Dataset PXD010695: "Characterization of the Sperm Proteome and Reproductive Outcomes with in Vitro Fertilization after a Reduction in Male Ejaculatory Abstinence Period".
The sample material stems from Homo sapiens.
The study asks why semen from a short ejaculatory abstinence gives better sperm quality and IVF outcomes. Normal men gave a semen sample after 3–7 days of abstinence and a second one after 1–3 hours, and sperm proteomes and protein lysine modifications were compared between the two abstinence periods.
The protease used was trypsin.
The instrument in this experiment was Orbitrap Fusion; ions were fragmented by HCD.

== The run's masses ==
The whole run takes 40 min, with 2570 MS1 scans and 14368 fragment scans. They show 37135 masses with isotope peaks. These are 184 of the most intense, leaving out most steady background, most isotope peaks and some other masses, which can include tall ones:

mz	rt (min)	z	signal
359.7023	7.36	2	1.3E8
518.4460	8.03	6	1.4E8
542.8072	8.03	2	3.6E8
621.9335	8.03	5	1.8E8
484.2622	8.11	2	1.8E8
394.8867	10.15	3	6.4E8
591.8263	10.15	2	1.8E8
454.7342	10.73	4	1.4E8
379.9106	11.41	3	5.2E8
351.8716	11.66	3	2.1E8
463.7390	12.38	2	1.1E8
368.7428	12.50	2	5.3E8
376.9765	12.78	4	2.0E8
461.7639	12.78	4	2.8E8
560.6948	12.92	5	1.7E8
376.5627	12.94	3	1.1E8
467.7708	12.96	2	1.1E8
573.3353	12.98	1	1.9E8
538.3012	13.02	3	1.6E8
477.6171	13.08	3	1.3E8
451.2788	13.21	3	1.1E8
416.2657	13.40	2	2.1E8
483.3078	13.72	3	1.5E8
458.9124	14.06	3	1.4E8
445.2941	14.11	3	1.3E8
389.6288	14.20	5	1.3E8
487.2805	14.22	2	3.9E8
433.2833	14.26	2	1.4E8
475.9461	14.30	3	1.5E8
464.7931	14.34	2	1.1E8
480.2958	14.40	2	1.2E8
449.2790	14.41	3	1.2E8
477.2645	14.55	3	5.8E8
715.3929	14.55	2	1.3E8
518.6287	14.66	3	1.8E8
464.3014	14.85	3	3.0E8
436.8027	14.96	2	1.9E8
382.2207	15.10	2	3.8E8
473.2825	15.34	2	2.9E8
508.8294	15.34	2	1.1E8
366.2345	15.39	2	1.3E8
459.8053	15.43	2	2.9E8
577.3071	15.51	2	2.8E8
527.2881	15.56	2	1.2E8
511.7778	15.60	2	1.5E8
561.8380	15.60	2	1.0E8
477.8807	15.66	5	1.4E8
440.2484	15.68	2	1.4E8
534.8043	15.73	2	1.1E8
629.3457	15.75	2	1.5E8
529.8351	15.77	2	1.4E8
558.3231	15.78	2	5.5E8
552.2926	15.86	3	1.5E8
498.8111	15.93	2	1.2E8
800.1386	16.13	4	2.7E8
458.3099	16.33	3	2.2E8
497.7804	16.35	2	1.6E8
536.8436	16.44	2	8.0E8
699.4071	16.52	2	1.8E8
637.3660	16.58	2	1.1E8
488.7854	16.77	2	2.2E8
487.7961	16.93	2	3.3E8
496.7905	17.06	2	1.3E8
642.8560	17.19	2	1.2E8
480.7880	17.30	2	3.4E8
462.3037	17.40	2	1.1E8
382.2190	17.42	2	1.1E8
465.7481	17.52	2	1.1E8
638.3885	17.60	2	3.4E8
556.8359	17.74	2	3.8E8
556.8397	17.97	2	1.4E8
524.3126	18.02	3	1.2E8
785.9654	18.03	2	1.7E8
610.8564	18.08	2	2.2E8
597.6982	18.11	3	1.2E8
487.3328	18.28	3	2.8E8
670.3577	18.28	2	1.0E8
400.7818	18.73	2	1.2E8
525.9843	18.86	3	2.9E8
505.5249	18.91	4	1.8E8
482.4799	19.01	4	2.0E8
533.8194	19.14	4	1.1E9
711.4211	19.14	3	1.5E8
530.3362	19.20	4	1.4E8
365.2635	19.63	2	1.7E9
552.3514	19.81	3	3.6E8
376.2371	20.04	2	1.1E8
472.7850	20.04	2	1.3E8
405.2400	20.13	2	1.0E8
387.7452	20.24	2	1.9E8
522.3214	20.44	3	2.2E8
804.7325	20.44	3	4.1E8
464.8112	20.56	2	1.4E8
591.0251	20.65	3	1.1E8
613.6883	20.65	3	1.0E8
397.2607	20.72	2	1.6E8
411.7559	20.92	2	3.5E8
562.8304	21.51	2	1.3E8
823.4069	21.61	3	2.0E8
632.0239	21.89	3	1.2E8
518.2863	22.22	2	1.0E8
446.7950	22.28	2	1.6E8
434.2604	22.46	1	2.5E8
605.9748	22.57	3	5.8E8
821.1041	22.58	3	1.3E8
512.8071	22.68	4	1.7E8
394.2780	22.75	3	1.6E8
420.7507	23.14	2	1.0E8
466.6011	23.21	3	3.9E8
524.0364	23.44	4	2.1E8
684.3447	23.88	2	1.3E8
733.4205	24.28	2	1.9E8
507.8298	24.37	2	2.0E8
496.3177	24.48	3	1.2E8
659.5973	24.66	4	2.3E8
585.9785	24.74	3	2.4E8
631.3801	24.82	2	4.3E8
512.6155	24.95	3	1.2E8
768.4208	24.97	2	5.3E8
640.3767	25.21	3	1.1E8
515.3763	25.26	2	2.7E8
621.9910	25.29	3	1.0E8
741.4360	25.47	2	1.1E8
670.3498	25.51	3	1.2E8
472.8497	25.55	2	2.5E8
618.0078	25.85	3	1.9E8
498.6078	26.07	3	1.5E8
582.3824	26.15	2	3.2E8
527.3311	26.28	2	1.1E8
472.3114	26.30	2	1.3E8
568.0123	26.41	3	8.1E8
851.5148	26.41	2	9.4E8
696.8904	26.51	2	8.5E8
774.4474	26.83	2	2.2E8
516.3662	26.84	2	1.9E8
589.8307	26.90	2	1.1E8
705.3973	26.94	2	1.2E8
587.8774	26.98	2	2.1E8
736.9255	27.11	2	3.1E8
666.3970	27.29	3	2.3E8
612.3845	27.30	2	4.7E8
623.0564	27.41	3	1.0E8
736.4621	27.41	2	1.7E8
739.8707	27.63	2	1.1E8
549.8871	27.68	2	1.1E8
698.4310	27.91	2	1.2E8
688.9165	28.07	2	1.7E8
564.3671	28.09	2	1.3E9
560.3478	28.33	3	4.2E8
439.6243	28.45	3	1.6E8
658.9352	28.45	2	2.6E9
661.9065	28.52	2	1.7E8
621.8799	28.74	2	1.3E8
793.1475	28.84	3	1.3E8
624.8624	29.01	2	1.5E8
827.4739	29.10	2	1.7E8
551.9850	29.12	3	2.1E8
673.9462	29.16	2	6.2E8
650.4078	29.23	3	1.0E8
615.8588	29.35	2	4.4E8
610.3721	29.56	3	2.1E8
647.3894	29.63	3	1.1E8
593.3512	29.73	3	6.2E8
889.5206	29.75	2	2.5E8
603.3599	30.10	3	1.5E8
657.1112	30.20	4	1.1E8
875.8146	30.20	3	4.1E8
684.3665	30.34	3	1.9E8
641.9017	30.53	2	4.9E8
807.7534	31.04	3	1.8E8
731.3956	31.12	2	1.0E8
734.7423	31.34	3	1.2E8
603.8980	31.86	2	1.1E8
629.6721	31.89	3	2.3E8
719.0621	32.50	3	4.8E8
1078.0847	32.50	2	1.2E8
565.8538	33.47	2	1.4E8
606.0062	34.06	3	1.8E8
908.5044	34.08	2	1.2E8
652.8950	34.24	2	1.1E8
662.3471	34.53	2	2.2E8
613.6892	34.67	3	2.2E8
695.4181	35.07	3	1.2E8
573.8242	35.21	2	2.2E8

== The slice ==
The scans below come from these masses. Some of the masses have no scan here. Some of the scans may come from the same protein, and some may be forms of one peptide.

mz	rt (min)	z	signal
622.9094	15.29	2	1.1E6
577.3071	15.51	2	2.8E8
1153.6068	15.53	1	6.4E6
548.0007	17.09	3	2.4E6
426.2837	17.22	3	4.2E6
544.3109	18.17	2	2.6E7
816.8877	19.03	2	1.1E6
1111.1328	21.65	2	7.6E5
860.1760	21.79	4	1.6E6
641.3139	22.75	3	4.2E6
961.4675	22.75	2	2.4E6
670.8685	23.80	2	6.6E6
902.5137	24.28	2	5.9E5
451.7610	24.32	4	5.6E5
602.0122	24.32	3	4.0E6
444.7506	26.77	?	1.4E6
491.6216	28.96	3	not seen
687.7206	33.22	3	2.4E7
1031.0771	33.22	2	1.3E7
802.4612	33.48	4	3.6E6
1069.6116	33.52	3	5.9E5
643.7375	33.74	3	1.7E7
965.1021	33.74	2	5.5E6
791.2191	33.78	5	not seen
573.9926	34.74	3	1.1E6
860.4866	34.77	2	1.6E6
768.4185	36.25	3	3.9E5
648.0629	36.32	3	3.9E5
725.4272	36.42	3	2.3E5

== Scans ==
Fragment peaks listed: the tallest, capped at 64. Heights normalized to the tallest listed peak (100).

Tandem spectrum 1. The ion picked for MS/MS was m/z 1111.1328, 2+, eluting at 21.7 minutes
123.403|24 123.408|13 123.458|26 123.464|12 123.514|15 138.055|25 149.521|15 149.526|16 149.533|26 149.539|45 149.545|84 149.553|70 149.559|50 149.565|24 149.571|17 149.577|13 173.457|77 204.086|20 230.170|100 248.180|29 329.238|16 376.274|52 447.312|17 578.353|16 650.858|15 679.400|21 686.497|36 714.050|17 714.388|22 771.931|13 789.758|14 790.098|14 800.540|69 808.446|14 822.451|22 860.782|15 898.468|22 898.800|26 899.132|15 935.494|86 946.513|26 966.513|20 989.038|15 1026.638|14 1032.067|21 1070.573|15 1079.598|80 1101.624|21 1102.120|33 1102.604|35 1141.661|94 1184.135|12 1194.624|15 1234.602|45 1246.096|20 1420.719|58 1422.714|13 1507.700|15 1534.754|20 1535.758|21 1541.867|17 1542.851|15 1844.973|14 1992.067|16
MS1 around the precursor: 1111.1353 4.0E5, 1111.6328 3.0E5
Assignments:
y1 +K[TMT6plex] 376.274
y2 +A 447.312
y3 +M 578.353
y4 +T 679.400
y5 +E 808.446
y7 +SA 966.513
y8 +L 1079.598
y9 +D 1194.624
y11 +PE 1420.719
y12 +N 1534.754
y13^2+ +K[TMT6plex] 946.513
b1 +[TMT6plex]-V 329.238
b2 +K[TMT6plex] 686.497
b3 +N 800.540
b5 +PE 1026.638
b6 +D 1141.661
b10 1541.867
b13 +TMA 1844.973
precursor-18^2+ 1101.624
precursor-17^2+ 1102.120
intact tag 230.170
y12 iso1 1535.758
Potential peptides:
- [TMT6plex]-VK[TMT6plex]NPEDLSAETMAK[TMT6plex] as its M+1 isotope - high, 99%
From: Protein phosphatase methylesterase 1 (PPME1, Q9Y570)

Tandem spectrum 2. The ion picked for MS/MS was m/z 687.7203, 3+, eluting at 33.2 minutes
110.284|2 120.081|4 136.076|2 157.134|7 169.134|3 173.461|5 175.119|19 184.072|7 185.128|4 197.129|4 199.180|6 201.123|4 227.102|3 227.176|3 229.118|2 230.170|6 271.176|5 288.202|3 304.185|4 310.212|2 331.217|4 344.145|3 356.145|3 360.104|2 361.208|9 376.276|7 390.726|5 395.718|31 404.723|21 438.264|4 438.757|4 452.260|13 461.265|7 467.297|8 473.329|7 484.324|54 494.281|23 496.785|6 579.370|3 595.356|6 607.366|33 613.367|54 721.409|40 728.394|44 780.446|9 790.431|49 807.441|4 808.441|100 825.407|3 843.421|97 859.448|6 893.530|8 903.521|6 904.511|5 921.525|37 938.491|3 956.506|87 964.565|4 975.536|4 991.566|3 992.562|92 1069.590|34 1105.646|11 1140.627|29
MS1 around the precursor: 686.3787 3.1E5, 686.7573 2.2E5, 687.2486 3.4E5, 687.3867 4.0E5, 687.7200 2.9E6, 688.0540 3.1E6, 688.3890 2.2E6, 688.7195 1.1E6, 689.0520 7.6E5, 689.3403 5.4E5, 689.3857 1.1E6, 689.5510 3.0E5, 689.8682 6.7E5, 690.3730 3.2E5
Assignments:
y1 +R 175.119
y2 +I 288.202
y4 +PV 484.324
y5 +E 613.367
y6 +D 728.394
y7 +D 843.421
y8 +L 956.506
y9 +I 1069.590
y10 +A 1140.627
b1 +[TMT6plex]-T 331.217
b2 +Y 494.281
b3 +I 607.366
b4 +N 721.409
b5 +S 808.441
b6 +L 921.525
b7 +A 992.562
b8 +I 1105.646
y2-17 271.176
y4-17 467.297
y5-18 595.356
y7-18 825.407
y8-18 938.491
b5-18 790.431
b6-18 903.521
b7-17 975.536
a3 579.370
a5 780.446
a6 893.530
a7 964.565
internal LA-28 157.134
internal PV-28 169.134
internal LA 185.128
internal PV 197.129
internal IL-28 199.180
internal SL 201.123
internal EP 227.102
internal IL 227.176
internal LD 229.118
internal PVI 310.212
internal LDD 344.145
internal DDE 360.104
immonium Y 136.076
intact tag 230.170
Potential peptides:
- [TMT6plex]-TYINSLAILDDEPVIR - high, 99%
From: Protein-glutamine gamma-glutamyltransferase 4 (TGM4, P49221)

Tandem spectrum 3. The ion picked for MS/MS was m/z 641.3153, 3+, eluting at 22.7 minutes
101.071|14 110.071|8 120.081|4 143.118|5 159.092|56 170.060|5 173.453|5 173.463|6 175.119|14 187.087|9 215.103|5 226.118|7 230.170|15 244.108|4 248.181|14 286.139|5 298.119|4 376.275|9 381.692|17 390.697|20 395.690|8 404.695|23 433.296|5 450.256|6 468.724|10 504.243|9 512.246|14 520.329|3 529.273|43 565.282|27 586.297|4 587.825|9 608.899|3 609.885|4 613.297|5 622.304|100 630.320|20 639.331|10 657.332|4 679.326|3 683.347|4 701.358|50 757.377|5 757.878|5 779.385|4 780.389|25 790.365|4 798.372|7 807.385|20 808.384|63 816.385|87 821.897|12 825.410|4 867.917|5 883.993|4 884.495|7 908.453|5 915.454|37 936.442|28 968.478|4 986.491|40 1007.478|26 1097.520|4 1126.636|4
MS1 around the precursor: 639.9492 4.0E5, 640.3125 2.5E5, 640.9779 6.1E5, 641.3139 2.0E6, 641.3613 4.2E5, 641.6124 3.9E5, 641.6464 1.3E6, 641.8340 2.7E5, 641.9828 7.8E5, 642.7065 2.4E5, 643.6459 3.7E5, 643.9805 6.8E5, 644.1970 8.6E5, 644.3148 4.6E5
Assignments:
y1 +R 175.119
y4 +PQE 529.273
y5 +T 630.320
y6 +A 701.358
y7 +D 816.385
y8 +V 915.454
y9 +A 986.491
y12^2+ +GWQ 679.326
b2 +[TMT6plex]-GY 450.256
b3 +D 565.282
b4 +G 622.304
b5 +W 808.384
b6 +Q 936.442
b7 +A 1007.478
y4-17 512.246
y5-17 613.297
y6-18 683.347
y7-18 798.372
y9-18 968.478
y10-17 1097.520
b5-18 790.365
a5 780.389
a6 908.453
internal VD 215.103
internal PQ 226.118
internal GW 244.108
internal AVD 286.139
immonium Q 101.071
immonium W 159.092
intact tag 230.170
Potential peptides:
- [TMT6plex]-GYDGWQAVDATPQER - high, 99%
From: Protein-glutamine gamma-glutamyltransferase 4 (TGM4, P49221)

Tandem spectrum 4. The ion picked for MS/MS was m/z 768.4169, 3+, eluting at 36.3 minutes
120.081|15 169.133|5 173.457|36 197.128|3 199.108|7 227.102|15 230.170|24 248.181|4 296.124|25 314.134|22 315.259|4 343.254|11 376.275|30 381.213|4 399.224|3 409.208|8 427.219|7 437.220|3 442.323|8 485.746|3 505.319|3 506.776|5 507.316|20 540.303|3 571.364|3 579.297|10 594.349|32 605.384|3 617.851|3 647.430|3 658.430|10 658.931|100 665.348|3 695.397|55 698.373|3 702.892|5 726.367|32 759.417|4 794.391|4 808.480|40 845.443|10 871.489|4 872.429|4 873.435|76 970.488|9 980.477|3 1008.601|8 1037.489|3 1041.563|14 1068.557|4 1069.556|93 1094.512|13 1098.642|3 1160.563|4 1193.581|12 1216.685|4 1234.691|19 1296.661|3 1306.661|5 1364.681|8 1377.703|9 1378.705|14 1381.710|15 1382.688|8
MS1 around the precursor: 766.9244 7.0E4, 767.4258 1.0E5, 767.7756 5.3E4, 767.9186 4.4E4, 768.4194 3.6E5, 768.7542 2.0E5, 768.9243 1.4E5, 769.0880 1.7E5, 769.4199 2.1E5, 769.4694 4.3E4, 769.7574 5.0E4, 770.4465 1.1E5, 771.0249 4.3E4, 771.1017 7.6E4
Assignments:
y1 +K[TMT6plex] 376.275
y2 +M 507.316
y3 +S 594.349
y4 +T 695.397
y5 +L 808.480
y7 +SI 1008.601
y9 +PE 1234.691
y9^2+ 617.851
b3 +[TMT6plex]-YGE 579.297
b4 +F 726.367
b5 +F 873.435
b6 +P 970.488
b7 +V 1069.556
b10 +PES 1382.688
y9-18 1216.685
b10-18 1364.681
a4 698.373
a5 845.443
a7 1041.563
internal PV-28 169.133
internal PV 197.128
internal PE-28 199.108
internal PE 227.102
internal PES-18 296.124
internal PES 314.134
internal PESI 427.219
internal PESIL 540.303
immonium F 120.081
intact tag 230.170
Potential peptides:
- [TMT6plex]-YGEFFPVPESILTSMK[TMT6plex] - high, 99%
From: Tryptophan--tRNA ligase, mitochondrial (WARS2, Q9UGM6)

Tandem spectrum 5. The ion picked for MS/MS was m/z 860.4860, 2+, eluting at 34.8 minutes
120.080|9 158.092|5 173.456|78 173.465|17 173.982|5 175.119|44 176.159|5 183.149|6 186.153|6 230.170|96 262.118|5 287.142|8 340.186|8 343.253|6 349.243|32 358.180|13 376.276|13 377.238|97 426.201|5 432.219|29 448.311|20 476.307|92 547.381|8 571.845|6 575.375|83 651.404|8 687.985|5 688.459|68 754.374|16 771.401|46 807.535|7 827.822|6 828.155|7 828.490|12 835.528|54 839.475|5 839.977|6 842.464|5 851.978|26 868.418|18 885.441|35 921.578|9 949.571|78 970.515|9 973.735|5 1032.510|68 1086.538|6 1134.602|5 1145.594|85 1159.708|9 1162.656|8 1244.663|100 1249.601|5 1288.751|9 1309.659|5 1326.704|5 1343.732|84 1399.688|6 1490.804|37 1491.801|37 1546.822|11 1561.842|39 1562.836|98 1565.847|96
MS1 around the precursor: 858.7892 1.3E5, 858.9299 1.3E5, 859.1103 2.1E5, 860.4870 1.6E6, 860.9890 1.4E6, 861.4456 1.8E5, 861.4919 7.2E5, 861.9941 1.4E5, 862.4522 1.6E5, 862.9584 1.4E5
Assignments:
y1 +R 175.119
y3 +QE 432.219
y6 +PLE 771.401
y7 +N 885.441
y8 +F 1032.510
y9 +L 1145.594
y10 +V 1244.663
y11 +V 1343.732
b1 +[TMT6plex]-F 377.238
b2 +V 476.307
b3 +V 575.375
b4 +L 688.459
b5 +F 835.528
b6 +N 949.571
b8 +PL 1159.708
b9 +E 1288.751
y1-17 158.092
y6-17 754.374
y7-17 868.418
y11-17 1326.704
a1 349.243
a2 448.311
a3 547.381
a5 807.535
a6 921.578
precursor-17^2+ 851.978
internal FN 262.118
internal PLE 340.186
immonium F 120.080
intact tag 230.170
Potential peptides:
- [TMT6plex]-FVVLFNPLEQER - high, 99%
From: Alpha-mannosidase 2x (MAN2A2, P49641)

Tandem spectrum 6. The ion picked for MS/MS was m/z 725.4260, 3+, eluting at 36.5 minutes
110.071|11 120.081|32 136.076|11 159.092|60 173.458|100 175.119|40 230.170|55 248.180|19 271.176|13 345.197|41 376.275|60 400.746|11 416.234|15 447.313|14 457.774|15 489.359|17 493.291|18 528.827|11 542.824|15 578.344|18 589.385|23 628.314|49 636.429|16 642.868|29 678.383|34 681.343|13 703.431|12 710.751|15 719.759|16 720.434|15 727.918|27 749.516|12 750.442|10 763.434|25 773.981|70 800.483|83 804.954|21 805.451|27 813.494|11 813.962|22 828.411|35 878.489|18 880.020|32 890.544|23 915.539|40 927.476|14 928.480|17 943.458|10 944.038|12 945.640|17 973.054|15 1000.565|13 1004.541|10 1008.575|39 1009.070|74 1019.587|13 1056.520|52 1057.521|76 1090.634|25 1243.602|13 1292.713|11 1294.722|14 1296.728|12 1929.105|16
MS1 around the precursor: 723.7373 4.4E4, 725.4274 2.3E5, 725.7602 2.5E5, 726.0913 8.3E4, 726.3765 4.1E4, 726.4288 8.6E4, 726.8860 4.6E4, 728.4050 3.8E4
Assignments:
y1 +R 175.119
y6 720.434
y8 +AV 890.544
y9 +E 1019.587
y10 +A 1090.634
y12^2+ +K[TMT6plex]V 773.981
y14^2+ +PD 880.020
y15^2+ +A 915.539
b1 +[TMT6plex]-D 345.197
b2 +A 416.234
b4 +PD 628.314
b5^2+ +K[TMT6plex] 493.291
b6^2+ +V 542.824
b7^2+ +A 578.344
b8^2+ +E 642.868
b9^2+ +A 678.383
b10^2+ +V 727.918
b11^2+ +A 763.434
b12^2+ +T 813.962
b14^2+ +FL 944.038
y2-17 271.176
b12-18^2+ 804.954
b12-17^2+ 805.451
b13-18^2+ 878.489
immonium F 120.081
intact tag 230.170
Potential peptides:
- [TMT6plex]-DAPDK[TMT6plex]VAEAVATFLIR - high, 99%
From: Protein phosphatase methylesterase 1 (PPME1, Q9Y570)

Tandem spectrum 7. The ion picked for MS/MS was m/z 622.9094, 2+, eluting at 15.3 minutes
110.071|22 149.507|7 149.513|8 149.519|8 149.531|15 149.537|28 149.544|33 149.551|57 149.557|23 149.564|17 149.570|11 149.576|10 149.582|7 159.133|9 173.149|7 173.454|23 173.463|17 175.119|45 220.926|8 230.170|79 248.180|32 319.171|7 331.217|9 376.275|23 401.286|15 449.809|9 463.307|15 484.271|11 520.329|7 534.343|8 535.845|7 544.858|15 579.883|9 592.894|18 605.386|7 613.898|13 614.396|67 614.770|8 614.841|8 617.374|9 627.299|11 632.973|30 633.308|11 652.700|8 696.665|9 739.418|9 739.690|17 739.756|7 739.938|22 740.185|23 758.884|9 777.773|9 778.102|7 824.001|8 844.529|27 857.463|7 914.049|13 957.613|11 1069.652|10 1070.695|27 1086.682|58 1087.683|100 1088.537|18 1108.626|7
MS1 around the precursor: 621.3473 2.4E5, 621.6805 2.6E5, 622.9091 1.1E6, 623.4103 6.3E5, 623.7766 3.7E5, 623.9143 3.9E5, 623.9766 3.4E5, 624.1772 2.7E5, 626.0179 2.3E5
Assignments: no ion series assigned
Potential peptides: no reliable match

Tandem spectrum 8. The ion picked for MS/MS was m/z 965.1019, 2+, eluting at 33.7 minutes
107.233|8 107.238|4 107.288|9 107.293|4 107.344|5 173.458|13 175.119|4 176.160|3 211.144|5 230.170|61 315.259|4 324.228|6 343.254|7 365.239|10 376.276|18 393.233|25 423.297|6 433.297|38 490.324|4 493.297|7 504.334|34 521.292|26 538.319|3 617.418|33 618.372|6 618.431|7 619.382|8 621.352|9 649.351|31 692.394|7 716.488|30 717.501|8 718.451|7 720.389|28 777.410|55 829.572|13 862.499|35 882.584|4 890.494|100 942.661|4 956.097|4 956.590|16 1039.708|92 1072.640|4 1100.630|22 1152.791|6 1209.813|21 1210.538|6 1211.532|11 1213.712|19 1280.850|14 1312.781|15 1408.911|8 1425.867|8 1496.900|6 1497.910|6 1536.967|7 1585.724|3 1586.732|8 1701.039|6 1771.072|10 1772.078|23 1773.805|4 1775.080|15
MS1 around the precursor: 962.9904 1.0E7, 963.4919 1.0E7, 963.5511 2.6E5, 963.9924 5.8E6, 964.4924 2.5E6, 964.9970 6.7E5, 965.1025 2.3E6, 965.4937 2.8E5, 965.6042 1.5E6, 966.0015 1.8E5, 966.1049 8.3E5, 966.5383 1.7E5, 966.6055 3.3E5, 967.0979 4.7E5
Assignments:
y1 +K[TMT6plex] 376.276
y2 +G 433.297
y3 +A 504.334
y4 +L 617.418
y5 +V 716.488
y6 +I 829.572
y7 +L 942.661
y8 +P 1039.708
y9 +L 1152.791
y10 +G 1209.813
y11 +A 1280.850
y12 +Q 1408.911
y13 +Q 1536.967
b1 +[TMT6plex]-Y 393.233
b2 +Q 521.292
b3 +Q 649.351
b4 +A 720.389
b5 +G 777.410
b6 +L 890.494
b8 +PL 1100.630
b9 +I 1213.712
b10 +V 1312.781
b11 +L 1425.867
b12 +A 1496.900
a1 365.239
a2 493.297
a3 621.352
a4 692.394
a6 862.499
a8 1072.640
precursor-18^2+ 956.097
precursor-17^2+ 956.590
internal LP 211.144
internal LPL 324.228
internal PLIV 423.297
intact tag 230.170
b12 iso1 1497.910
Potential peptides:
- [TMT6plex]-YQQAGLPLIVLAGK[TMT6plex] - high, 99%
From: Cytoplasmic aconitate hydratase (ACO1, P21399)

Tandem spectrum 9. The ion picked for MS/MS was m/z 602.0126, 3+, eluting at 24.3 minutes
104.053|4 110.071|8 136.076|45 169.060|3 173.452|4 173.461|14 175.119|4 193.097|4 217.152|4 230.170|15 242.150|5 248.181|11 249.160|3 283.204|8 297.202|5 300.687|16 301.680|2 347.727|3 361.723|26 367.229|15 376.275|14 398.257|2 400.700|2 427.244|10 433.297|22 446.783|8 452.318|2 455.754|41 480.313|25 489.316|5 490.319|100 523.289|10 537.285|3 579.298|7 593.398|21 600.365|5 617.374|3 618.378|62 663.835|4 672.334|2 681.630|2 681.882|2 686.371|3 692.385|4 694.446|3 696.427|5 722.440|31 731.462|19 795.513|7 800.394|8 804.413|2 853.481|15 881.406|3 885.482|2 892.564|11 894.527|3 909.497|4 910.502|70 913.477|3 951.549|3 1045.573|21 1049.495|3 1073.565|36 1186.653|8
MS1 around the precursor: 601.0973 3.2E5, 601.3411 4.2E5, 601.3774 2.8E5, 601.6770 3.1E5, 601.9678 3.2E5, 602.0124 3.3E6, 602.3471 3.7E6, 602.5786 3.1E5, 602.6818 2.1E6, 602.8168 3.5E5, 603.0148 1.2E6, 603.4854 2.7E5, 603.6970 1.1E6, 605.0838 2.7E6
Assignments:
y1 +K[TMT6plex] 376.275
y2 +G 433.297
y2^2+ 217.152
y3 +G 490.319
y4 +Q 618.378
y5 +L 731.462
y6 +Y 894.527
y7 +G 951.549
b1 +[TMT6plex]-H 367.229
b2 +L 480.313
b3 +I 593.398
b3^2+ 297.202
b4 +E 722.440
b4^2+ 361.723
b5 +M 853.481
b5^2+ 427.244
b6 +G 910.502
b6^2+ 455.754
b7 +Y 1073.565
b7^2+ 537.285
b8 +L 1186.653
b10^2+ +QG 686.371
y4-18 600.365
a2 452.318
a4 694.446
a7 1045.573
internal LQ 242.150
immonium M 104.053
immonium H 110.071
immonium Y 136.076
intact tag 230.170
Potential peptides:
- [TMT6plex]-HLIEMGYLQGGK[TMT6plex] - high, 99%
From: N-acylneuraminate cytidylyltransferase (CMAS, Q8NFW8)

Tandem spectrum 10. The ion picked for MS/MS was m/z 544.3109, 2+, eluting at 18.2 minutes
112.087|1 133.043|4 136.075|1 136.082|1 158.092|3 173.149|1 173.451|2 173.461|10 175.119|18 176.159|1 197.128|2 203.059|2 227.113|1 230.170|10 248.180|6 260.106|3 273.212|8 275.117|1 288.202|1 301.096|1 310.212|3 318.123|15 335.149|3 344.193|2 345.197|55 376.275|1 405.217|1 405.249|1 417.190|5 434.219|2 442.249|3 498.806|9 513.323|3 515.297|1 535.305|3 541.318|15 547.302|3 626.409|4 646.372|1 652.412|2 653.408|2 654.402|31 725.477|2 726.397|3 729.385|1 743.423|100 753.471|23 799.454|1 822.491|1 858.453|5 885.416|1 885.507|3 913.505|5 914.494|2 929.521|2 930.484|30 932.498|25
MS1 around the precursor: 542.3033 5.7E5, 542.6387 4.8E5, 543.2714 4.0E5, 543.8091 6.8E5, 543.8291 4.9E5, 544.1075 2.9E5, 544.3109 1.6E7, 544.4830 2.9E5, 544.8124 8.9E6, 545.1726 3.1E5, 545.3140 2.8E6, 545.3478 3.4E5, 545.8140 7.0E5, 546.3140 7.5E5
Assignments:
y1 +R 175.119
y2 +C[Carbamidomethyl] 335.149
y3 +V 434.219
y4 +L 547.302
y5 +V 646.372
y6 +P 743.423
b1 +[TMT6plex]-D 345.197
b2 +P 442.249
b3 +V 541.318
b4 +L 654.402
b5 +V 753.471
b6 +C[Carbamidomethyl] 913.505
y1-17 158.092
y2-17 318.123
y3-17 417.190
y6-17 726.397
a3 513.323
a4 626.409
a5 725.477
a6 885.507
precursor-18^2+ 535.305
internal PV 197.128
internal VC[Carbamidomethyl] 260.106
internal PVL 310.212
immonium R-17 112.087
immonium C(cam) 133.043
intact tag 230.170
Potential peptides:
- [TMT6plex]-DPVLVC[Carbamidomethyl]R - high, 99%
From: Protein-glutamine gamma-glutamyltransferase 4 (TGM4, P49221)

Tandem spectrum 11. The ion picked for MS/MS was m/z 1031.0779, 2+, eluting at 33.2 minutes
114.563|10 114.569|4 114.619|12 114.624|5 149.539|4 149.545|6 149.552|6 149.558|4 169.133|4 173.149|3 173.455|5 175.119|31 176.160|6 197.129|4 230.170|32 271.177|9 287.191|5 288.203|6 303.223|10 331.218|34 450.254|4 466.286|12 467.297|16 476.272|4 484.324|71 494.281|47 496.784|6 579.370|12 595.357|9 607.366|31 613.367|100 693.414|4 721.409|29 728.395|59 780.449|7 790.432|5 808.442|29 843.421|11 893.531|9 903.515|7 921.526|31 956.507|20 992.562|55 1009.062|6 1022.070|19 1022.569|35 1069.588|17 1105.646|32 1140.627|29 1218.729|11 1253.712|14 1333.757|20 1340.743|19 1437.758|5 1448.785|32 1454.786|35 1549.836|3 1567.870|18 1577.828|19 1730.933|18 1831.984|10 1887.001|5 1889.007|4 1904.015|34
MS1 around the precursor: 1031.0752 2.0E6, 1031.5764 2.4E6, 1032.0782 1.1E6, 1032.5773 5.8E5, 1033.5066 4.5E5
The same neutral mass as scan 2, in a different charge state and at about the same time. The peaks in common include that scan's y2, y4, y5, y6, y7, y8, y9 and y10.
Assignments:
y1 +R 175.119
y2 +I 288.203
y4 +PV 484.324
y5 +E 613.367
y6 +D 728.395
y7 +D 843.421
y8 +L 956.507
y9 +I 1069.588
y10 +A 1140.627
y11 +L 1253.712
y12 +S 1340.743
y13 +N 1454.786
y14 +I 1567.870
y15 +Y 1730.933
b1 +[TMT6plex]-T 331.218
b2 +Y 494.281
b3 +I 607.366
b4 +N 721.409
b5 +S 808.442
b6 +L 921.526
b7 +A 992.562
b8 +I 1105.646
b9 +L 1218.729
b10 +D 1333.757
b11 +D 1448.785
b12 +E 1577.828
y2-17 271.177
y4-17 467.297
y5-18 595.357
y13-17 1437.758
b2-18 476.272
b5-18 790.432
b6-18 903.515
a1 303.223
a2 466.286
a3 579.370
a4 693.414
a5 780.449
a6 893.531
a12 1549.836
precursor-18^2+ 1022.070
precursor-17^2+ 1022.569
internal PV-28 169.133
internal PV 197.129
intact tag 230.170
Potential peptides:
- [TMT6plex]-TYINSLAILDDEPVIR - high, 99%
From: Protein-glutamine gamma-glutamyltransferase 4 (TGM4, P49221)

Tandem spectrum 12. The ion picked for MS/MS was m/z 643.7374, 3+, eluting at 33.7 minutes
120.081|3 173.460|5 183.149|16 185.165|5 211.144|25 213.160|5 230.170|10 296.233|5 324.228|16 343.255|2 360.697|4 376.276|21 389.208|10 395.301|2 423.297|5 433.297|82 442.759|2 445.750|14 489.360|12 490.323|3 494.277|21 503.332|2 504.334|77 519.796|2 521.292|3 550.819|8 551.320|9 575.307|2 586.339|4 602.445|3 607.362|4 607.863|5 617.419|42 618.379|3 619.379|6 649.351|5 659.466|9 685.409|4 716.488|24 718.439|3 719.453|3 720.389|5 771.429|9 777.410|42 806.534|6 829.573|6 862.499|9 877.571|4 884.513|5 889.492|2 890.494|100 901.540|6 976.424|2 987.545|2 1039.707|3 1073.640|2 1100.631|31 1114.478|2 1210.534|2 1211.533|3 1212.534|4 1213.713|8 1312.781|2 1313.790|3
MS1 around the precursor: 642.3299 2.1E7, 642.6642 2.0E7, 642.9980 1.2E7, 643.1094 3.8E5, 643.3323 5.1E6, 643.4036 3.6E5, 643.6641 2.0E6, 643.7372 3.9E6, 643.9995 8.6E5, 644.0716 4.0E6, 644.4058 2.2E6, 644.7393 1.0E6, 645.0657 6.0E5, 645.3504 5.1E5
Same neutral mass as scan 8, in a different charge state and at about the same time. The peaks in common include scan 8's b10, y1, y2, y3, y4, y5, y6 and y8.
Assignments:
y1 +K[TMT6plex] 376.276
y2 +G 433.297
y3 +A 504.334
y4 +L 617.419
y5 +V 716.488
y6 +I 829.573
y8 +PL 1039.707
b2 +[TMT6plex]-YQ 521.292
b3 +Q 649.351
b4 +A 720.389
b5 +G 777.410
b6 +L 890.494
b7 +P 987.545
b8 +L 1100.631
b9 +I 1213.713
b10 +V 1312.781
a6 862.499
internal LP-28 183.149
internal IV-28 185.165
internal LP 211.144
internal IV 213.160
internal LPL 324.228
internal PLIV 423.297
intact tag 230.170
b10 iso1 1313.790
Potential peptides:
- [TMT6plex]-YQQAGLPLIVLAGK[TMT6plex] - high, 99%
From: Cytoplasmic aconitate hydratase (ACO1, P21399)

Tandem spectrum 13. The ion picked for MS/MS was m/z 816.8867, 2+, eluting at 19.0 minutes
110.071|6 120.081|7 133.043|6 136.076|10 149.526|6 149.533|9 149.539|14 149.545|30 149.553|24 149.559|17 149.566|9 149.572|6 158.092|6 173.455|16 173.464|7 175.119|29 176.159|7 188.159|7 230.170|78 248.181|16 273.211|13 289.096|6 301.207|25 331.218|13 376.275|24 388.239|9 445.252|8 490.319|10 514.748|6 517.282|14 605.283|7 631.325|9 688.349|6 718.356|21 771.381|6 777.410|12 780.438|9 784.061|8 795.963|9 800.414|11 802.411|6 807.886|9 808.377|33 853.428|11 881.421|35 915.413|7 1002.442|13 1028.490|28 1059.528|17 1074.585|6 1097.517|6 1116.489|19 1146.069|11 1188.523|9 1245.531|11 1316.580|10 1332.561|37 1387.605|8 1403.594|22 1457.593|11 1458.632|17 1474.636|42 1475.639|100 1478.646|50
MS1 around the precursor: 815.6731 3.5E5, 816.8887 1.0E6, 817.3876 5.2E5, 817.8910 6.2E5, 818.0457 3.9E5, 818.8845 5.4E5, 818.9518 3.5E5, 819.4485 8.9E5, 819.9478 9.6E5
Assignments:
y1 +R 175.119
y4 +QAA 445.252
y5 +C[Carbamidomethyl] 605.283
y7 +YF 915.413
y8 +S 1002.442
y9 +N 1116.489
y10 +E 1245.531
y11 +S 1332.561
b1 +[TMT6plex]-A 301.207
b2 +S 388.239
b3 +E 517.282
b4 +N 631.325
b5 +S 718.356
b6 +Y 881.421
b7 +F 1028.490
b8 +C[Carbamidomethyl] 1188.523
b9 +Q 1316.580
b10 +A 1387.605
y1-17 158.092
a1 273.211
a6 853.428
precursor-18^2+ 807.886
precursor-17^2+ 808.377
immonium F 120.081
immonium C(cam) 133.043
immonium Y 136.076
intact tag 230.170
Potential peptides:
- [TMT6plex]-ASENSYFC[Carbamidomethyl]QAAR - high, 99%
From: Probable E3 ubiquitin-protein ligase HECTD4 (HECTD4, Q9Y4D8)

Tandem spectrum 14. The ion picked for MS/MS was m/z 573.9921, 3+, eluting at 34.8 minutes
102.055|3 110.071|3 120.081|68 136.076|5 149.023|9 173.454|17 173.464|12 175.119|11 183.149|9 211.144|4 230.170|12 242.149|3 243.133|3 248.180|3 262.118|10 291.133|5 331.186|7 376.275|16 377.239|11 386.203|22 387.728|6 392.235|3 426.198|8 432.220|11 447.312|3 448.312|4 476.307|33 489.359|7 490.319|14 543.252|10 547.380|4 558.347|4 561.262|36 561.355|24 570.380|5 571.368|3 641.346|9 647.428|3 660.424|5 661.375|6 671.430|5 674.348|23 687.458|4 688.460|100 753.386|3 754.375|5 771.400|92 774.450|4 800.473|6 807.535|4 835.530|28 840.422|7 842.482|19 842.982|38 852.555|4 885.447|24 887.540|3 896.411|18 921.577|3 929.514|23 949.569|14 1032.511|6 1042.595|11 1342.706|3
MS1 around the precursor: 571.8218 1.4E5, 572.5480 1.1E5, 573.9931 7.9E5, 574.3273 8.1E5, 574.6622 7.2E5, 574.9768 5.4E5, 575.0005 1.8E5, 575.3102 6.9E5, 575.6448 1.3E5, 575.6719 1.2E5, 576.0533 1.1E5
The same neutral mass as scan 5, at another charge and at about the same time. Recurring here: scan 5's b4, b5, b6, y1, y3, y6, y7 and y8.
Assignments:
y1 +R 175.119
y3 +QE 432.220
y4 +E 561.262
y5 +L 674.348
y6 +P 771.400
y6^2+ 386.203
y7 +N 885.447
y8 +F 1032.511
b1 +[TMT6plex]-F 377.239
b2 +V 476.307
b4 +VL 688.460
b5 +F 835.530
b6 +N 949.569
y4-18 543.252
y6-18 753.386
y6-17 754.375
a2 448.312
a3 547.380
a5 807.535
a6 921.577
internal PL-28 183.149
internal PL 211.144
internal LE 243.133
internal FN 262.118
immonium E 102.055
immonium F 120.081
intact tag 230.170
Potential peptides:
- [TMT6plex]-FVVLFNPLEQER - high, 99%
From: Alpha-mannosidase 2x (MAN2A2, P49641)

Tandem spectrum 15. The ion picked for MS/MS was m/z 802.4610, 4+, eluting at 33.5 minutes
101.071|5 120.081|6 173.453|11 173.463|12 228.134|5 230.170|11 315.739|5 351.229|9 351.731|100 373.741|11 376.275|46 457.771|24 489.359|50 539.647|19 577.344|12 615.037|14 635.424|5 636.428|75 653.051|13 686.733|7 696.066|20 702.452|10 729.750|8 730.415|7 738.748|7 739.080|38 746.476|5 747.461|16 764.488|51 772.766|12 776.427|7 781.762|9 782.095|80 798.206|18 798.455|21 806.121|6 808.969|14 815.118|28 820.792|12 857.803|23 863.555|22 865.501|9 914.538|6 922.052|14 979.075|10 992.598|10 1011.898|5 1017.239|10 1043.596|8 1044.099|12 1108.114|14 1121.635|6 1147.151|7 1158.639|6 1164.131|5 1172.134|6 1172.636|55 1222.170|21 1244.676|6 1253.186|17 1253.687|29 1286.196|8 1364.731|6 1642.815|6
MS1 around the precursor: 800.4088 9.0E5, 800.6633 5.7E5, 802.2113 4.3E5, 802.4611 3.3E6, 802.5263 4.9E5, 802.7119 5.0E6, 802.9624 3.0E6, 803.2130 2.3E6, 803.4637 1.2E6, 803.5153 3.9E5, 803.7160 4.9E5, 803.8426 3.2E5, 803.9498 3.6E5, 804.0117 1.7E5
Assignments:
y1 +K[TMT6plex] 376.275
y2 +L 489.359
y3 +F 636.428
y4 +Q 764.488
y5 +V 863.555
y6 +E 992.598
y7 +E 1121.635
y9 +NE 1364.731
y15^2+ 1147.151
y17^2+ +PD 1253.186
b2 +[TMT6plex]-K[TMT6plex]D 702.452
b2^2+ 351.731
b4 +PD 914.538
b4^2+ 457.771
b8^2+ 808.969
b8^3+ 539.647
b9^3+ +I 577.344
b10^2+ +I 922.052
b10^3+ 615.037
b11^2+ +N 979.075
b11^3+ 653.051
b12^2+ +E 1043.596
b12^3+ 696.066
b13^2+ +E 1108.114
b13^3+ 739.080
b14^2+ +E 1172.636
b14^3+ 782.095
b15^2+ +V 1222.170
b15^3+ 815.118
b16^2+ +Q 1286.196
b16^3+ 857.803
y4-18 746.476
y4-17 747.461
y17-17^2+ 1244.676
b14-17^2+ 1164.131
precursor-17^4+ 798.206
internal IN 228.134
immonium Q 101.071
immonium F 120.081
intact tag 230.170
precursor-17^4+ iso1 798.455
b12^2+ iso1 1044.099
y17^2+ iso1 1253.687
Potential peptides:
- [TMT6plex]-K[TMT6plex]DPDMVK[TMT6plex]DIINEEEVQFLK[TMT6plex] - high, 99%
From: Alanine--tRNA ligase, cytoplasmic (AARS1, P49588)

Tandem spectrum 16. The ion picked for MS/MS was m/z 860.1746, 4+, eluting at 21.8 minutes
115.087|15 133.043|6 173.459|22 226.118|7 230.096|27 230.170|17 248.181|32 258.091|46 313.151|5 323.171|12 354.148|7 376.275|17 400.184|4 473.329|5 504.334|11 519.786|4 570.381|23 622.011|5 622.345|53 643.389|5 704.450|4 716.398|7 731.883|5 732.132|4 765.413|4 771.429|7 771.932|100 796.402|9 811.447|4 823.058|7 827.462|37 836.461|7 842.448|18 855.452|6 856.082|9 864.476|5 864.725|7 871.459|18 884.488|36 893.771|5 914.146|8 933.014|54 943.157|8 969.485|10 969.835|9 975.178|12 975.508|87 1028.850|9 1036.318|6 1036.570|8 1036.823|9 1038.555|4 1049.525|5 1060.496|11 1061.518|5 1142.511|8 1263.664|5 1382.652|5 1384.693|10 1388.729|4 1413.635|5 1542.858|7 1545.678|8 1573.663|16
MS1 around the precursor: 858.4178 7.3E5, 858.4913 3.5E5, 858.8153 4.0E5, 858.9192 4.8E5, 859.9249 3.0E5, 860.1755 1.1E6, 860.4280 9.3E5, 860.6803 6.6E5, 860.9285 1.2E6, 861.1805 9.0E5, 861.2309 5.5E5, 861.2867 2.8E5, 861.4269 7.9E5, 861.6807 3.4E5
Assignments:
y1 +K[TMT6plex] 376.275
y2 +P 473.329
y3 +P 570.381
y5 +PC[Carbamidomethyl] 827.462
y7^2+ +TK[TMT6plex] 643.389
y9 +PC[Carbamidomethyl] 1542.858
y9^2+ 771.932
y11^2+ +PQ 884.488
y12^2+ +P 933.014
y12^3+ 622.345
b8 1142.511
b11 +PSS 1413.635
b12 +C[Carbamidomethyl] 1573.663
a12 1545.678
internal PPQ 323.171
internal PC[Carbamidomethyl]TK[TMT6plex] 716.398
immonium C(cam) 133.043
intact tag 230.170
Potential peptides:
- [TMT6plex]-C[Carbamidomethyl]LPC[Carbamidomethyl]PSQ[Ammonia-loss]SPSSC[Carbamidomethyl]PPQPC[Carbamidomethyl]TK[TMT6plex]PC[Carbamidomethyl]PPK[TMT6plex] - very low, 35%
From: Late cornified envelope-like proline-rich protein 1 (LELP1, Q5T871), if the peptide is right

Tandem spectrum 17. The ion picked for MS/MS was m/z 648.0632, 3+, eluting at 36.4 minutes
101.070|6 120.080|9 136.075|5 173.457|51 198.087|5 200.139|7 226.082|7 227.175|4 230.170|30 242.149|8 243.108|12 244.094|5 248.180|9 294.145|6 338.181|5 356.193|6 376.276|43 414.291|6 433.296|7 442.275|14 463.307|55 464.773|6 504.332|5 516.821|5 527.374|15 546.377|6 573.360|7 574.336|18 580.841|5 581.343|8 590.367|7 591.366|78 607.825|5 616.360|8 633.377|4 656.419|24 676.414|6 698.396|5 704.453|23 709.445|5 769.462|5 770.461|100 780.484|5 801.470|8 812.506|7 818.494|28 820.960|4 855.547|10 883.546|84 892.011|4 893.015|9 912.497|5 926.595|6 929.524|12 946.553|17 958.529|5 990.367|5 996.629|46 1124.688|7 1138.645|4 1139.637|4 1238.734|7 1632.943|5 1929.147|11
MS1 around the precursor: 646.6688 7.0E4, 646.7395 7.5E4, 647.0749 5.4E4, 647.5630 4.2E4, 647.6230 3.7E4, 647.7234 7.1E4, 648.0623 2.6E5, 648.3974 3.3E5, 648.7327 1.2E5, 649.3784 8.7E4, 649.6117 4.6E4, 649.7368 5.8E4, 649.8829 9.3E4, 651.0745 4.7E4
Assignments:
y1 +K[TMT6plex] 376.276
y2 +S 463.307
y3 +Q 591.366
y4 +I 704.453
y5 +N 818.494
y6 +Q 946.553
b2 +[TMT6plex]-AL 414.291
b3 +L 527.374
b4 +E 656.419
b5 +N 770.461
b6 +L 883.546
b7 +L 996.629
b8 +Q 1124.688
b9 +N 1238.734
y3-18 573.360
y3-17 574.336
y5-17 801.470
y6-17 929.524
y6-18^2+ 464.773
a6 855.547
internal EN-18 226.082
internal LL 227.175
internal LQ 242.149
internal QN 243.108
internal EN 244.094
internal LQN 356.193
immonium Q 101.070
intact tag 230.170
Potential peptides:
- [TMT6plex]-ALLENLLQNIQSK[TMT6plex] - high, 99%
From: Inositol polyphosphate 4-phosphatase type II (INPP4B, O15327)

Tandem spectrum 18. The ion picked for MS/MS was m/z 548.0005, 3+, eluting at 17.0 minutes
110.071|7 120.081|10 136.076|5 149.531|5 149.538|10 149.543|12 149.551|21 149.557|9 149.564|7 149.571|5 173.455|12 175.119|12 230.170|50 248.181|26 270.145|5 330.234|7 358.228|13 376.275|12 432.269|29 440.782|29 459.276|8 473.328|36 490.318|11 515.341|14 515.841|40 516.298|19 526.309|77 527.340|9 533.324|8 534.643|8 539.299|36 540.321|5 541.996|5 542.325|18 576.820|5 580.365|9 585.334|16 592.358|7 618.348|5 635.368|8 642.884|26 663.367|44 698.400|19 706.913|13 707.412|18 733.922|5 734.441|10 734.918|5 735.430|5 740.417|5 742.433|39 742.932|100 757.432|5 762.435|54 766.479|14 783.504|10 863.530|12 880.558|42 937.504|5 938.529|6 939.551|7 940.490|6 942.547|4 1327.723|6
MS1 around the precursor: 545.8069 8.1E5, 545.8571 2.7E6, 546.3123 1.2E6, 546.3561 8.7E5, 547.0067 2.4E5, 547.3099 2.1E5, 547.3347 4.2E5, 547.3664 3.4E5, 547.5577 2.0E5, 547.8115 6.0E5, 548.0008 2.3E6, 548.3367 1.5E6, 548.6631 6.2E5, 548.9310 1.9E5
Assignments:
y1 +K[TMT6plex] 376.275
y2 +P 473.328
y5 +PGR 783.504
y6 +P 880.558
y6^2+ 440.782
y7^2+ +V 490.318
y9^2+ +GF 592.358
y10^2+ +T 642.884
b1 +[TMT6plex]-Q 358.228
b2 +T 459.276
b3 +G 516.298
b4 +F 663.367
b5 +V 762.435
b9^2+ 585.334
y5-17 766.479
y6-17 863.530
y6-17^2+ 432.269
b7-18 938.529
b9-17^2+ 576.820
a1 330.234
a4 635.368
a5 734.441
precursor-18^3+ 541.996
precursor-17^3+ 542.325
immonium F 120.081
intact tag 230.170
Potential peptides:
- [TMT6plex]-QTGFVPPGRPK[TMT6plex] - high, 99%
From: Exocyst complex component 3 (EXOC3, O60645)

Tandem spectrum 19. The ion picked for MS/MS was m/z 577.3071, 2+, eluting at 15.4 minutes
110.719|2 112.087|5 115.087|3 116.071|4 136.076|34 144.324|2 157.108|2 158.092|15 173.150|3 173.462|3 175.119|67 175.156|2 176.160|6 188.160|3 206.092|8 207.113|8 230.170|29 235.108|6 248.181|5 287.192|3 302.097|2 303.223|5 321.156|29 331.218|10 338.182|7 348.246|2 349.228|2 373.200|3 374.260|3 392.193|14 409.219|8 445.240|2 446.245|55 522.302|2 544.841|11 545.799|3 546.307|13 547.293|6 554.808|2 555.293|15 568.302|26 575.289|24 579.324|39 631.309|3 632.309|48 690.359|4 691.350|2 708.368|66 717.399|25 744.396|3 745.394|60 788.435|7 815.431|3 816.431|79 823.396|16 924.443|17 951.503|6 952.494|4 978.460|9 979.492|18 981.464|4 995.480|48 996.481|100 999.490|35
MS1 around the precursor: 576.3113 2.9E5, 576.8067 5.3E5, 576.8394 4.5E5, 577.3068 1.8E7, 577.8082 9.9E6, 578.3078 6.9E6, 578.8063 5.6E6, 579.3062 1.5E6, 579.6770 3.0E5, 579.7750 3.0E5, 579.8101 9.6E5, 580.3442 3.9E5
Assignments:
y1 +R 175.119
y2 +Y 338.182
y3 +A 409.219
y4 +I 522.302
y5 +G 579.324
y6 +E 708.368
y7 +D 823.396
b1 +[TMT6plex]-T 331.218
b2 +D 446.245
b3 +E 575.289
b4 +G 632.309
b5 +I 745.394
b6 +A 816.431
b7 +Y 979.492
y1-18 157.108
y1-17 158.092
y2-17 321.156
y3-17 392.193
y6-18 690.359
a1 303.223
a3 547.293
a5 717.399
a6 788.435
a7 951.503
precursor-18^2+ 568.302
internal AY-28 207.113
internal AY 235.108
internal DEG 302.097
immonium R-17 112.087
immonium Y 136.076
intact tag 230.170
Potential peptides:
- [TMT6plex]-TDEGIAYR - high, 99%
From: Peroxiredoxin-2 (PRDX2, P32119)

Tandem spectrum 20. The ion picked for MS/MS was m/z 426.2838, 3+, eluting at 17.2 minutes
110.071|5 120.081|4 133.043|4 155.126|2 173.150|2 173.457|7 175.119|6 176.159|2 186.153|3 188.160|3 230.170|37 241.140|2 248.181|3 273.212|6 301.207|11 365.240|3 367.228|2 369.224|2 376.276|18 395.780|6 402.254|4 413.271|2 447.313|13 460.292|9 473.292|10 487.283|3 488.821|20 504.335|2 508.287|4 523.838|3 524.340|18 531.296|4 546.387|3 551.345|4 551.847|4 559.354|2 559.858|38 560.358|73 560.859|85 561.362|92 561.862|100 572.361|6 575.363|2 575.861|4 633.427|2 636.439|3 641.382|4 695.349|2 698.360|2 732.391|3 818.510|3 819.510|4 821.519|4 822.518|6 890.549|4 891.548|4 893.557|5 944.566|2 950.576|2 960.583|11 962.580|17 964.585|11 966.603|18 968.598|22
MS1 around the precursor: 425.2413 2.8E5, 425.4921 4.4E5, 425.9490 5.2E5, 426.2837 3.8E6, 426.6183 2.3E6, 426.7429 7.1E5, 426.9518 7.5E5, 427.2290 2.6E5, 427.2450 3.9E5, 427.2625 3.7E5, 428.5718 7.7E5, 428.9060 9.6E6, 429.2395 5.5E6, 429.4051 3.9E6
Assignments: no ion series assigned
Potential peptides: not identified

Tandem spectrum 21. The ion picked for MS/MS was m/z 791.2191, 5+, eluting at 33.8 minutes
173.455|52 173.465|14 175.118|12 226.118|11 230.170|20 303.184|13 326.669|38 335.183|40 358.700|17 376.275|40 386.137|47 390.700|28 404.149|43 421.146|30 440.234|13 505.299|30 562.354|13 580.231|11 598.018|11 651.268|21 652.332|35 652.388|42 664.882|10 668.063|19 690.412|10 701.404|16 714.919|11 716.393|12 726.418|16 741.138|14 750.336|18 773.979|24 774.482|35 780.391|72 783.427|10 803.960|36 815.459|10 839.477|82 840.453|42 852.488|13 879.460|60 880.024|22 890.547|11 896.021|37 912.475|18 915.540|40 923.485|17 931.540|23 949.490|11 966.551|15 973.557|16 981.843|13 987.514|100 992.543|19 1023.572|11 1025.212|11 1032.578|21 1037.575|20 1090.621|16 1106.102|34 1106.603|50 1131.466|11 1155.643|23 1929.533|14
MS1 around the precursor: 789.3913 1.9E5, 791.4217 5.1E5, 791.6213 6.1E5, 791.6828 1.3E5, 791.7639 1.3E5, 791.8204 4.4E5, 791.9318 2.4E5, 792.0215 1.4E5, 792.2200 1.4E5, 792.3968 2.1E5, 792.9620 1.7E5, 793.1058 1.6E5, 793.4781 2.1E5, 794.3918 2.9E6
Against scan 6, this peptide measures about 1777.80 Da heavier. Shared peaks include that scan's y1, y8, y10, y12^2+, y14^2+ and y15^2+.
Assignments:
y1 +R 175.118
y8 890.547
y10 +AE 1090.621
y12^2+ +K[TMT6plex]V 773.979
y14^2+ +PD 880.024
y15^2+ +A 915.540
y17^2+ +ED 1037.575
y18^2+ +H 1106.102
y19^2+ +V 1155.643
y23^3+ 912.475
y25^3+ +PQ 987.514
y26^3+ +L 1025.212
b2 +[TMT6plex]-FQ 505.299
b3 +M[Oxidation] 652.332
b4 +Q 780.391
b5 +V 879.460
b6 +L 992.543
b4-64 716.393
b5-64 815.459
internal PQC[Carbamidomethyl]GH 580.231
internal PQC[Carbamidomethyl]GHA 651.268
intact tag 230.170
y12^2+ iso1 774.482
y18^2+ iso1 1106.603
Potential peptides:
- [TMT6plex]-FQM[Oxidation]QVLPQC[Carbamidomethyl]GHAVHEDAPDK[TMT6plex]VAEAVATFLIR - high, 99%
From: Protein phosphatase methylesterase 1 (PPME1, Q9Y570)

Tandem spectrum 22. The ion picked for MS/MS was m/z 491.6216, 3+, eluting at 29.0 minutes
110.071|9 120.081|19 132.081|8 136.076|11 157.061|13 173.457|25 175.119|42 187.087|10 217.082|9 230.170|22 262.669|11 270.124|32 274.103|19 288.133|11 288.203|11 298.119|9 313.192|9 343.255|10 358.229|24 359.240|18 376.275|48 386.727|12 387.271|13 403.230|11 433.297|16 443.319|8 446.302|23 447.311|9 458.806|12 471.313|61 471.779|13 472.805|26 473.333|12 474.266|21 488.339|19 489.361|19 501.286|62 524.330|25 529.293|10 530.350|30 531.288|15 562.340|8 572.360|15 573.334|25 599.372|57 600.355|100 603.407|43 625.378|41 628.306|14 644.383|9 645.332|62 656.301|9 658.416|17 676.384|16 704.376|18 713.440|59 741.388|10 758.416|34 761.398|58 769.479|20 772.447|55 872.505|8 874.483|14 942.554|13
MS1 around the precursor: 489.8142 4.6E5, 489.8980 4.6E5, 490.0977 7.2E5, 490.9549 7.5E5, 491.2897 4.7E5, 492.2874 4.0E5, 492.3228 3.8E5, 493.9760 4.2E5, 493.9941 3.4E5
Assignments:
y1 +R 175.119
y3 +IA 359.240
y4 +D 474.266
y5 +V 573.334
y6 +M 704.376
y7 +G 761.398
y8 +L 874.483
b2 +[TMT6plex]-GA 358.229
b3 +L 471.313
b4 +Q 599.372
b6 +LG 769.479
a3 443.319
intact tag 230.170
Potential peptides:
- [TMT6plex]-GALQLGMVDIAR - high, 99%
From: Probable E3 ubiquitin-protein ligase HECTD4 (HECTD4, Q9Y4D8)

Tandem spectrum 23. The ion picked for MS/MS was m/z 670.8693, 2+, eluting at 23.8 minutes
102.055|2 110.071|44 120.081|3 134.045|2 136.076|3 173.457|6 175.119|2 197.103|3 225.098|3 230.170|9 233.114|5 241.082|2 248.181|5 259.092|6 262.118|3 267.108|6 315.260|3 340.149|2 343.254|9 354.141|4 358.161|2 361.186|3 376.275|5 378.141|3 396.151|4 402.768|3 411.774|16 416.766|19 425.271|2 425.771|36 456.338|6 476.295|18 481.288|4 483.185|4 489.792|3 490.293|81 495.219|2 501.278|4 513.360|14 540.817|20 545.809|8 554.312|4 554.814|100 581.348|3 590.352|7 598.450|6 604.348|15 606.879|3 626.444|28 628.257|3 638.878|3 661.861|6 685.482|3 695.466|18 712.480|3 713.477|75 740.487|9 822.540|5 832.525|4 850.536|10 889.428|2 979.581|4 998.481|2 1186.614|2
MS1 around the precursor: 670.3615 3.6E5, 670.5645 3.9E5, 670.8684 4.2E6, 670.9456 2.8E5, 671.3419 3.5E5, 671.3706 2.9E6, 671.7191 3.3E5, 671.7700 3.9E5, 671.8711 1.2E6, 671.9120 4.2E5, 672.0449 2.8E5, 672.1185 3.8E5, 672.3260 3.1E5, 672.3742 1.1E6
Assignments:
y1 +D 134.045
y2 +V 233.114
y5 +HEE 628.257
y9 998.481
b1 +[TMT6plex]-I 343.254
b2 +L 456.338
b3 +G 513.360
b4 +I 626.444
b5 +S 713.477
b6 +H 850.536
b6^2+ 425.771
b7 +E 979.581
b7^2+ 490.293
b8^2+ +E 554.814
b9^2+ +V 604.348
b5-18 695.466
b6-18 832.525
b6-18^2+ 416.766
b7-18^2+ 481.288
b8-18^2+ 545.809
a1 315.260
a4 598.450
a5 685.482
a6 822.540
precursor-18^2+ 661.861
internal SH-28 197.103
internal SH 225.098
internal EE-18 241.082
internal EE 259.092
internal HE 267.108
internal EEV-18 340.149
internal SHE 354.141
internal EEV 358.161
internal HEE-18 378.141
internal HEE 396.151
internal SHEE 483.185
internal HEEV 495.219
immonium E 102.055
immonium H 110.071
intact tag 230.170
Potential peptides:
- [TMT6plex]-ILGISHEEVD - high, 99%
From: Apoptosis facilitator Bcl-2-like protein 14 (BCL2L14, Q9BZR8)

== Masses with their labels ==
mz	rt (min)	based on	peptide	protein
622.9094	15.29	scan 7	unassigned	-
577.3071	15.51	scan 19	[TMT6plex]-TDEGIAYR	PRDX2
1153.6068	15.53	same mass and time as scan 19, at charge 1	[TMT6plex]-TDEGIAYR	PRDX2
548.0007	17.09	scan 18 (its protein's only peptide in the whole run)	[TMT6plex]-QTGFVPPGRPK[TMT6plex]	EXOC3 (rests on one peptide)
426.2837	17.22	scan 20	unassigned	-
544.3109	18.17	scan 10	[TMT6plex]-DPVLVC[Carbamidomethyl]R	TGM4
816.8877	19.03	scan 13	[TMT6plex]-ASENSYFC[Carbamidomethyl]QAAR	HECTD4
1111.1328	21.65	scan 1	[TMT6plex]-VK[TMT6plex]NPEDLSAETMAK[TMT6plex] as its M+1 isotope	PPME1
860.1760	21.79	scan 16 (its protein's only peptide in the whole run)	[TMT6plex]-C[Carbamidomethyl]LPC[Carbamidomethyl]PSQ[Ammonia-loss]SPSSC[Carbamidomethyl]PPQPC[Carbamidomethyl]TK[TMT6plex]PC[Carbamidomethyl]PPK[TMT6plex] (only a guess)	LELP1, if the peptide is right (rests on one peptide)
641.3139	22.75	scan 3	[TMT6plex]-GYDGWQAVDATPQER	TGM4
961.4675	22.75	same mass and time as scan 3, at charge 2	[TMT6plex]-GYDGWQAVDATPQER	TGM4
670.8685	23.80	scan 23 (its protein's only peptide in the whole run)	[TMT6plex]-ILGISHEEVD	BCL2L14 (rests on one peptide)
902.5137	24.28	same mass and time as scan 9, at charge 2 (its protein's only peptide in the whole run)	[TMT6plex]-HLIEMGYLQGGK[TMT6plex]	CMAS (rests on one peptide)
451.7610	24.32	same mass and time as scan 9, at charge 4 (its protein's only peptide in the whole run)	[TMT6plex]-HLIEMGYLQGGK[TMT6plex]	CMAS (rests on one peptide)
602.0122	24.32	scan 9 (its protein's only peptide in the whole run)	[TMT6plex]-HLIEMGYLQGGK[TMT6plex]	CMAS (rests on one peptide)
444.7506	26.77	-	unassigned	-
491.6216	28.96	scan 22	[TMT6plex]-GALQLGMVDIAR	HECTD4
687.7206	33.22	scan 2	[TMT6plex]-TYINSLAILDDEPVIR	TGM4
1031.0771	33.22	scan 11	[TMT6plex]-TYINSLAILDDEPVIR	TGM4
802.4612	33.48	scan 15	[TMT6plex]-K[TMT6plex]DPDMVK[TMT6plex]DIINEEEVQFLK[TMT6plex]	AARS1
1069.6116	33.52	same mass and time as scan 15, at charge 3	[TMT6plex]-K[TMT6plex]DPDMVK[TMT6plex]DIINEEEVQFLK[TMT6plex]	AARS1
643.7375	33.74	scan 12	[TMT6plex]-YQQAGLPLIVLAGK[TMT6plex]	ACO1
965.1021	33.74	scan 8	[TMT6plex]-YQQAGLPLIVLAGK[TMT6plex]	ACO1
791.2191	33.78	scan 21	[TMT6plex]-FQM[Oxidation]QVLPQC[Carbamidomethyl]GHAVHEDAPDK[TMT6plex]VAEAVATFLIR	PPME1
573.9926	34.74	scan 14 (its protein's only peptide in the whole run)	[TMT6plex]-FVVLFNPLEQER	MAN2A2 (rests on one peptide)
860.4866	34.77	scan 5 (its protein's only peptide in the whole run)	[TMT6plex]-FVVLFNPLEQER	MAN2A2 (rests on one peptide)
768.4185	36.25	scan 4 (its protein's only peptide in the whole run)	[TMT6plex]-YGEFFPVPESILTSMK[TMT6plex]	WARS2 (rests on one peptide)
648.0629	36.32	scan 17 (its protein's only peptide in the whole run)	[TMT6plex]-ALLENLLQNIQSK[TMT6plex]	INPP4B (rests on one peptide)
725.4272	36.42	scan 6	[TMT6plex]-DAPDK[TMT6plex]VAEAVATFLIR	PPME1

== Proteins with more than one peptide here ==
- Scans 1, 6 and 21: 3 peptides of Protein phosphatase methylesterase 1 (PPME1, Q9Y570). These scans cover residues 120-133 and 339-369 of its 386 residues.
- Scans 2, 3, 10 and 11: 3 peptides of Protein-glutamine gamma-glutamyltransferase 4 (TGM4, P49221). These scans cover residues 208-214, 342-356 and 547-562 of its 684 residues.
- Scans 13 and 22: 2 peptides of Probable E3 ubiquitin-protein ligase HECTD4 (HECTD4, Q9Y4D8). These scans cover residues 2284-2295 and 3600-3611 of its 3996 residues.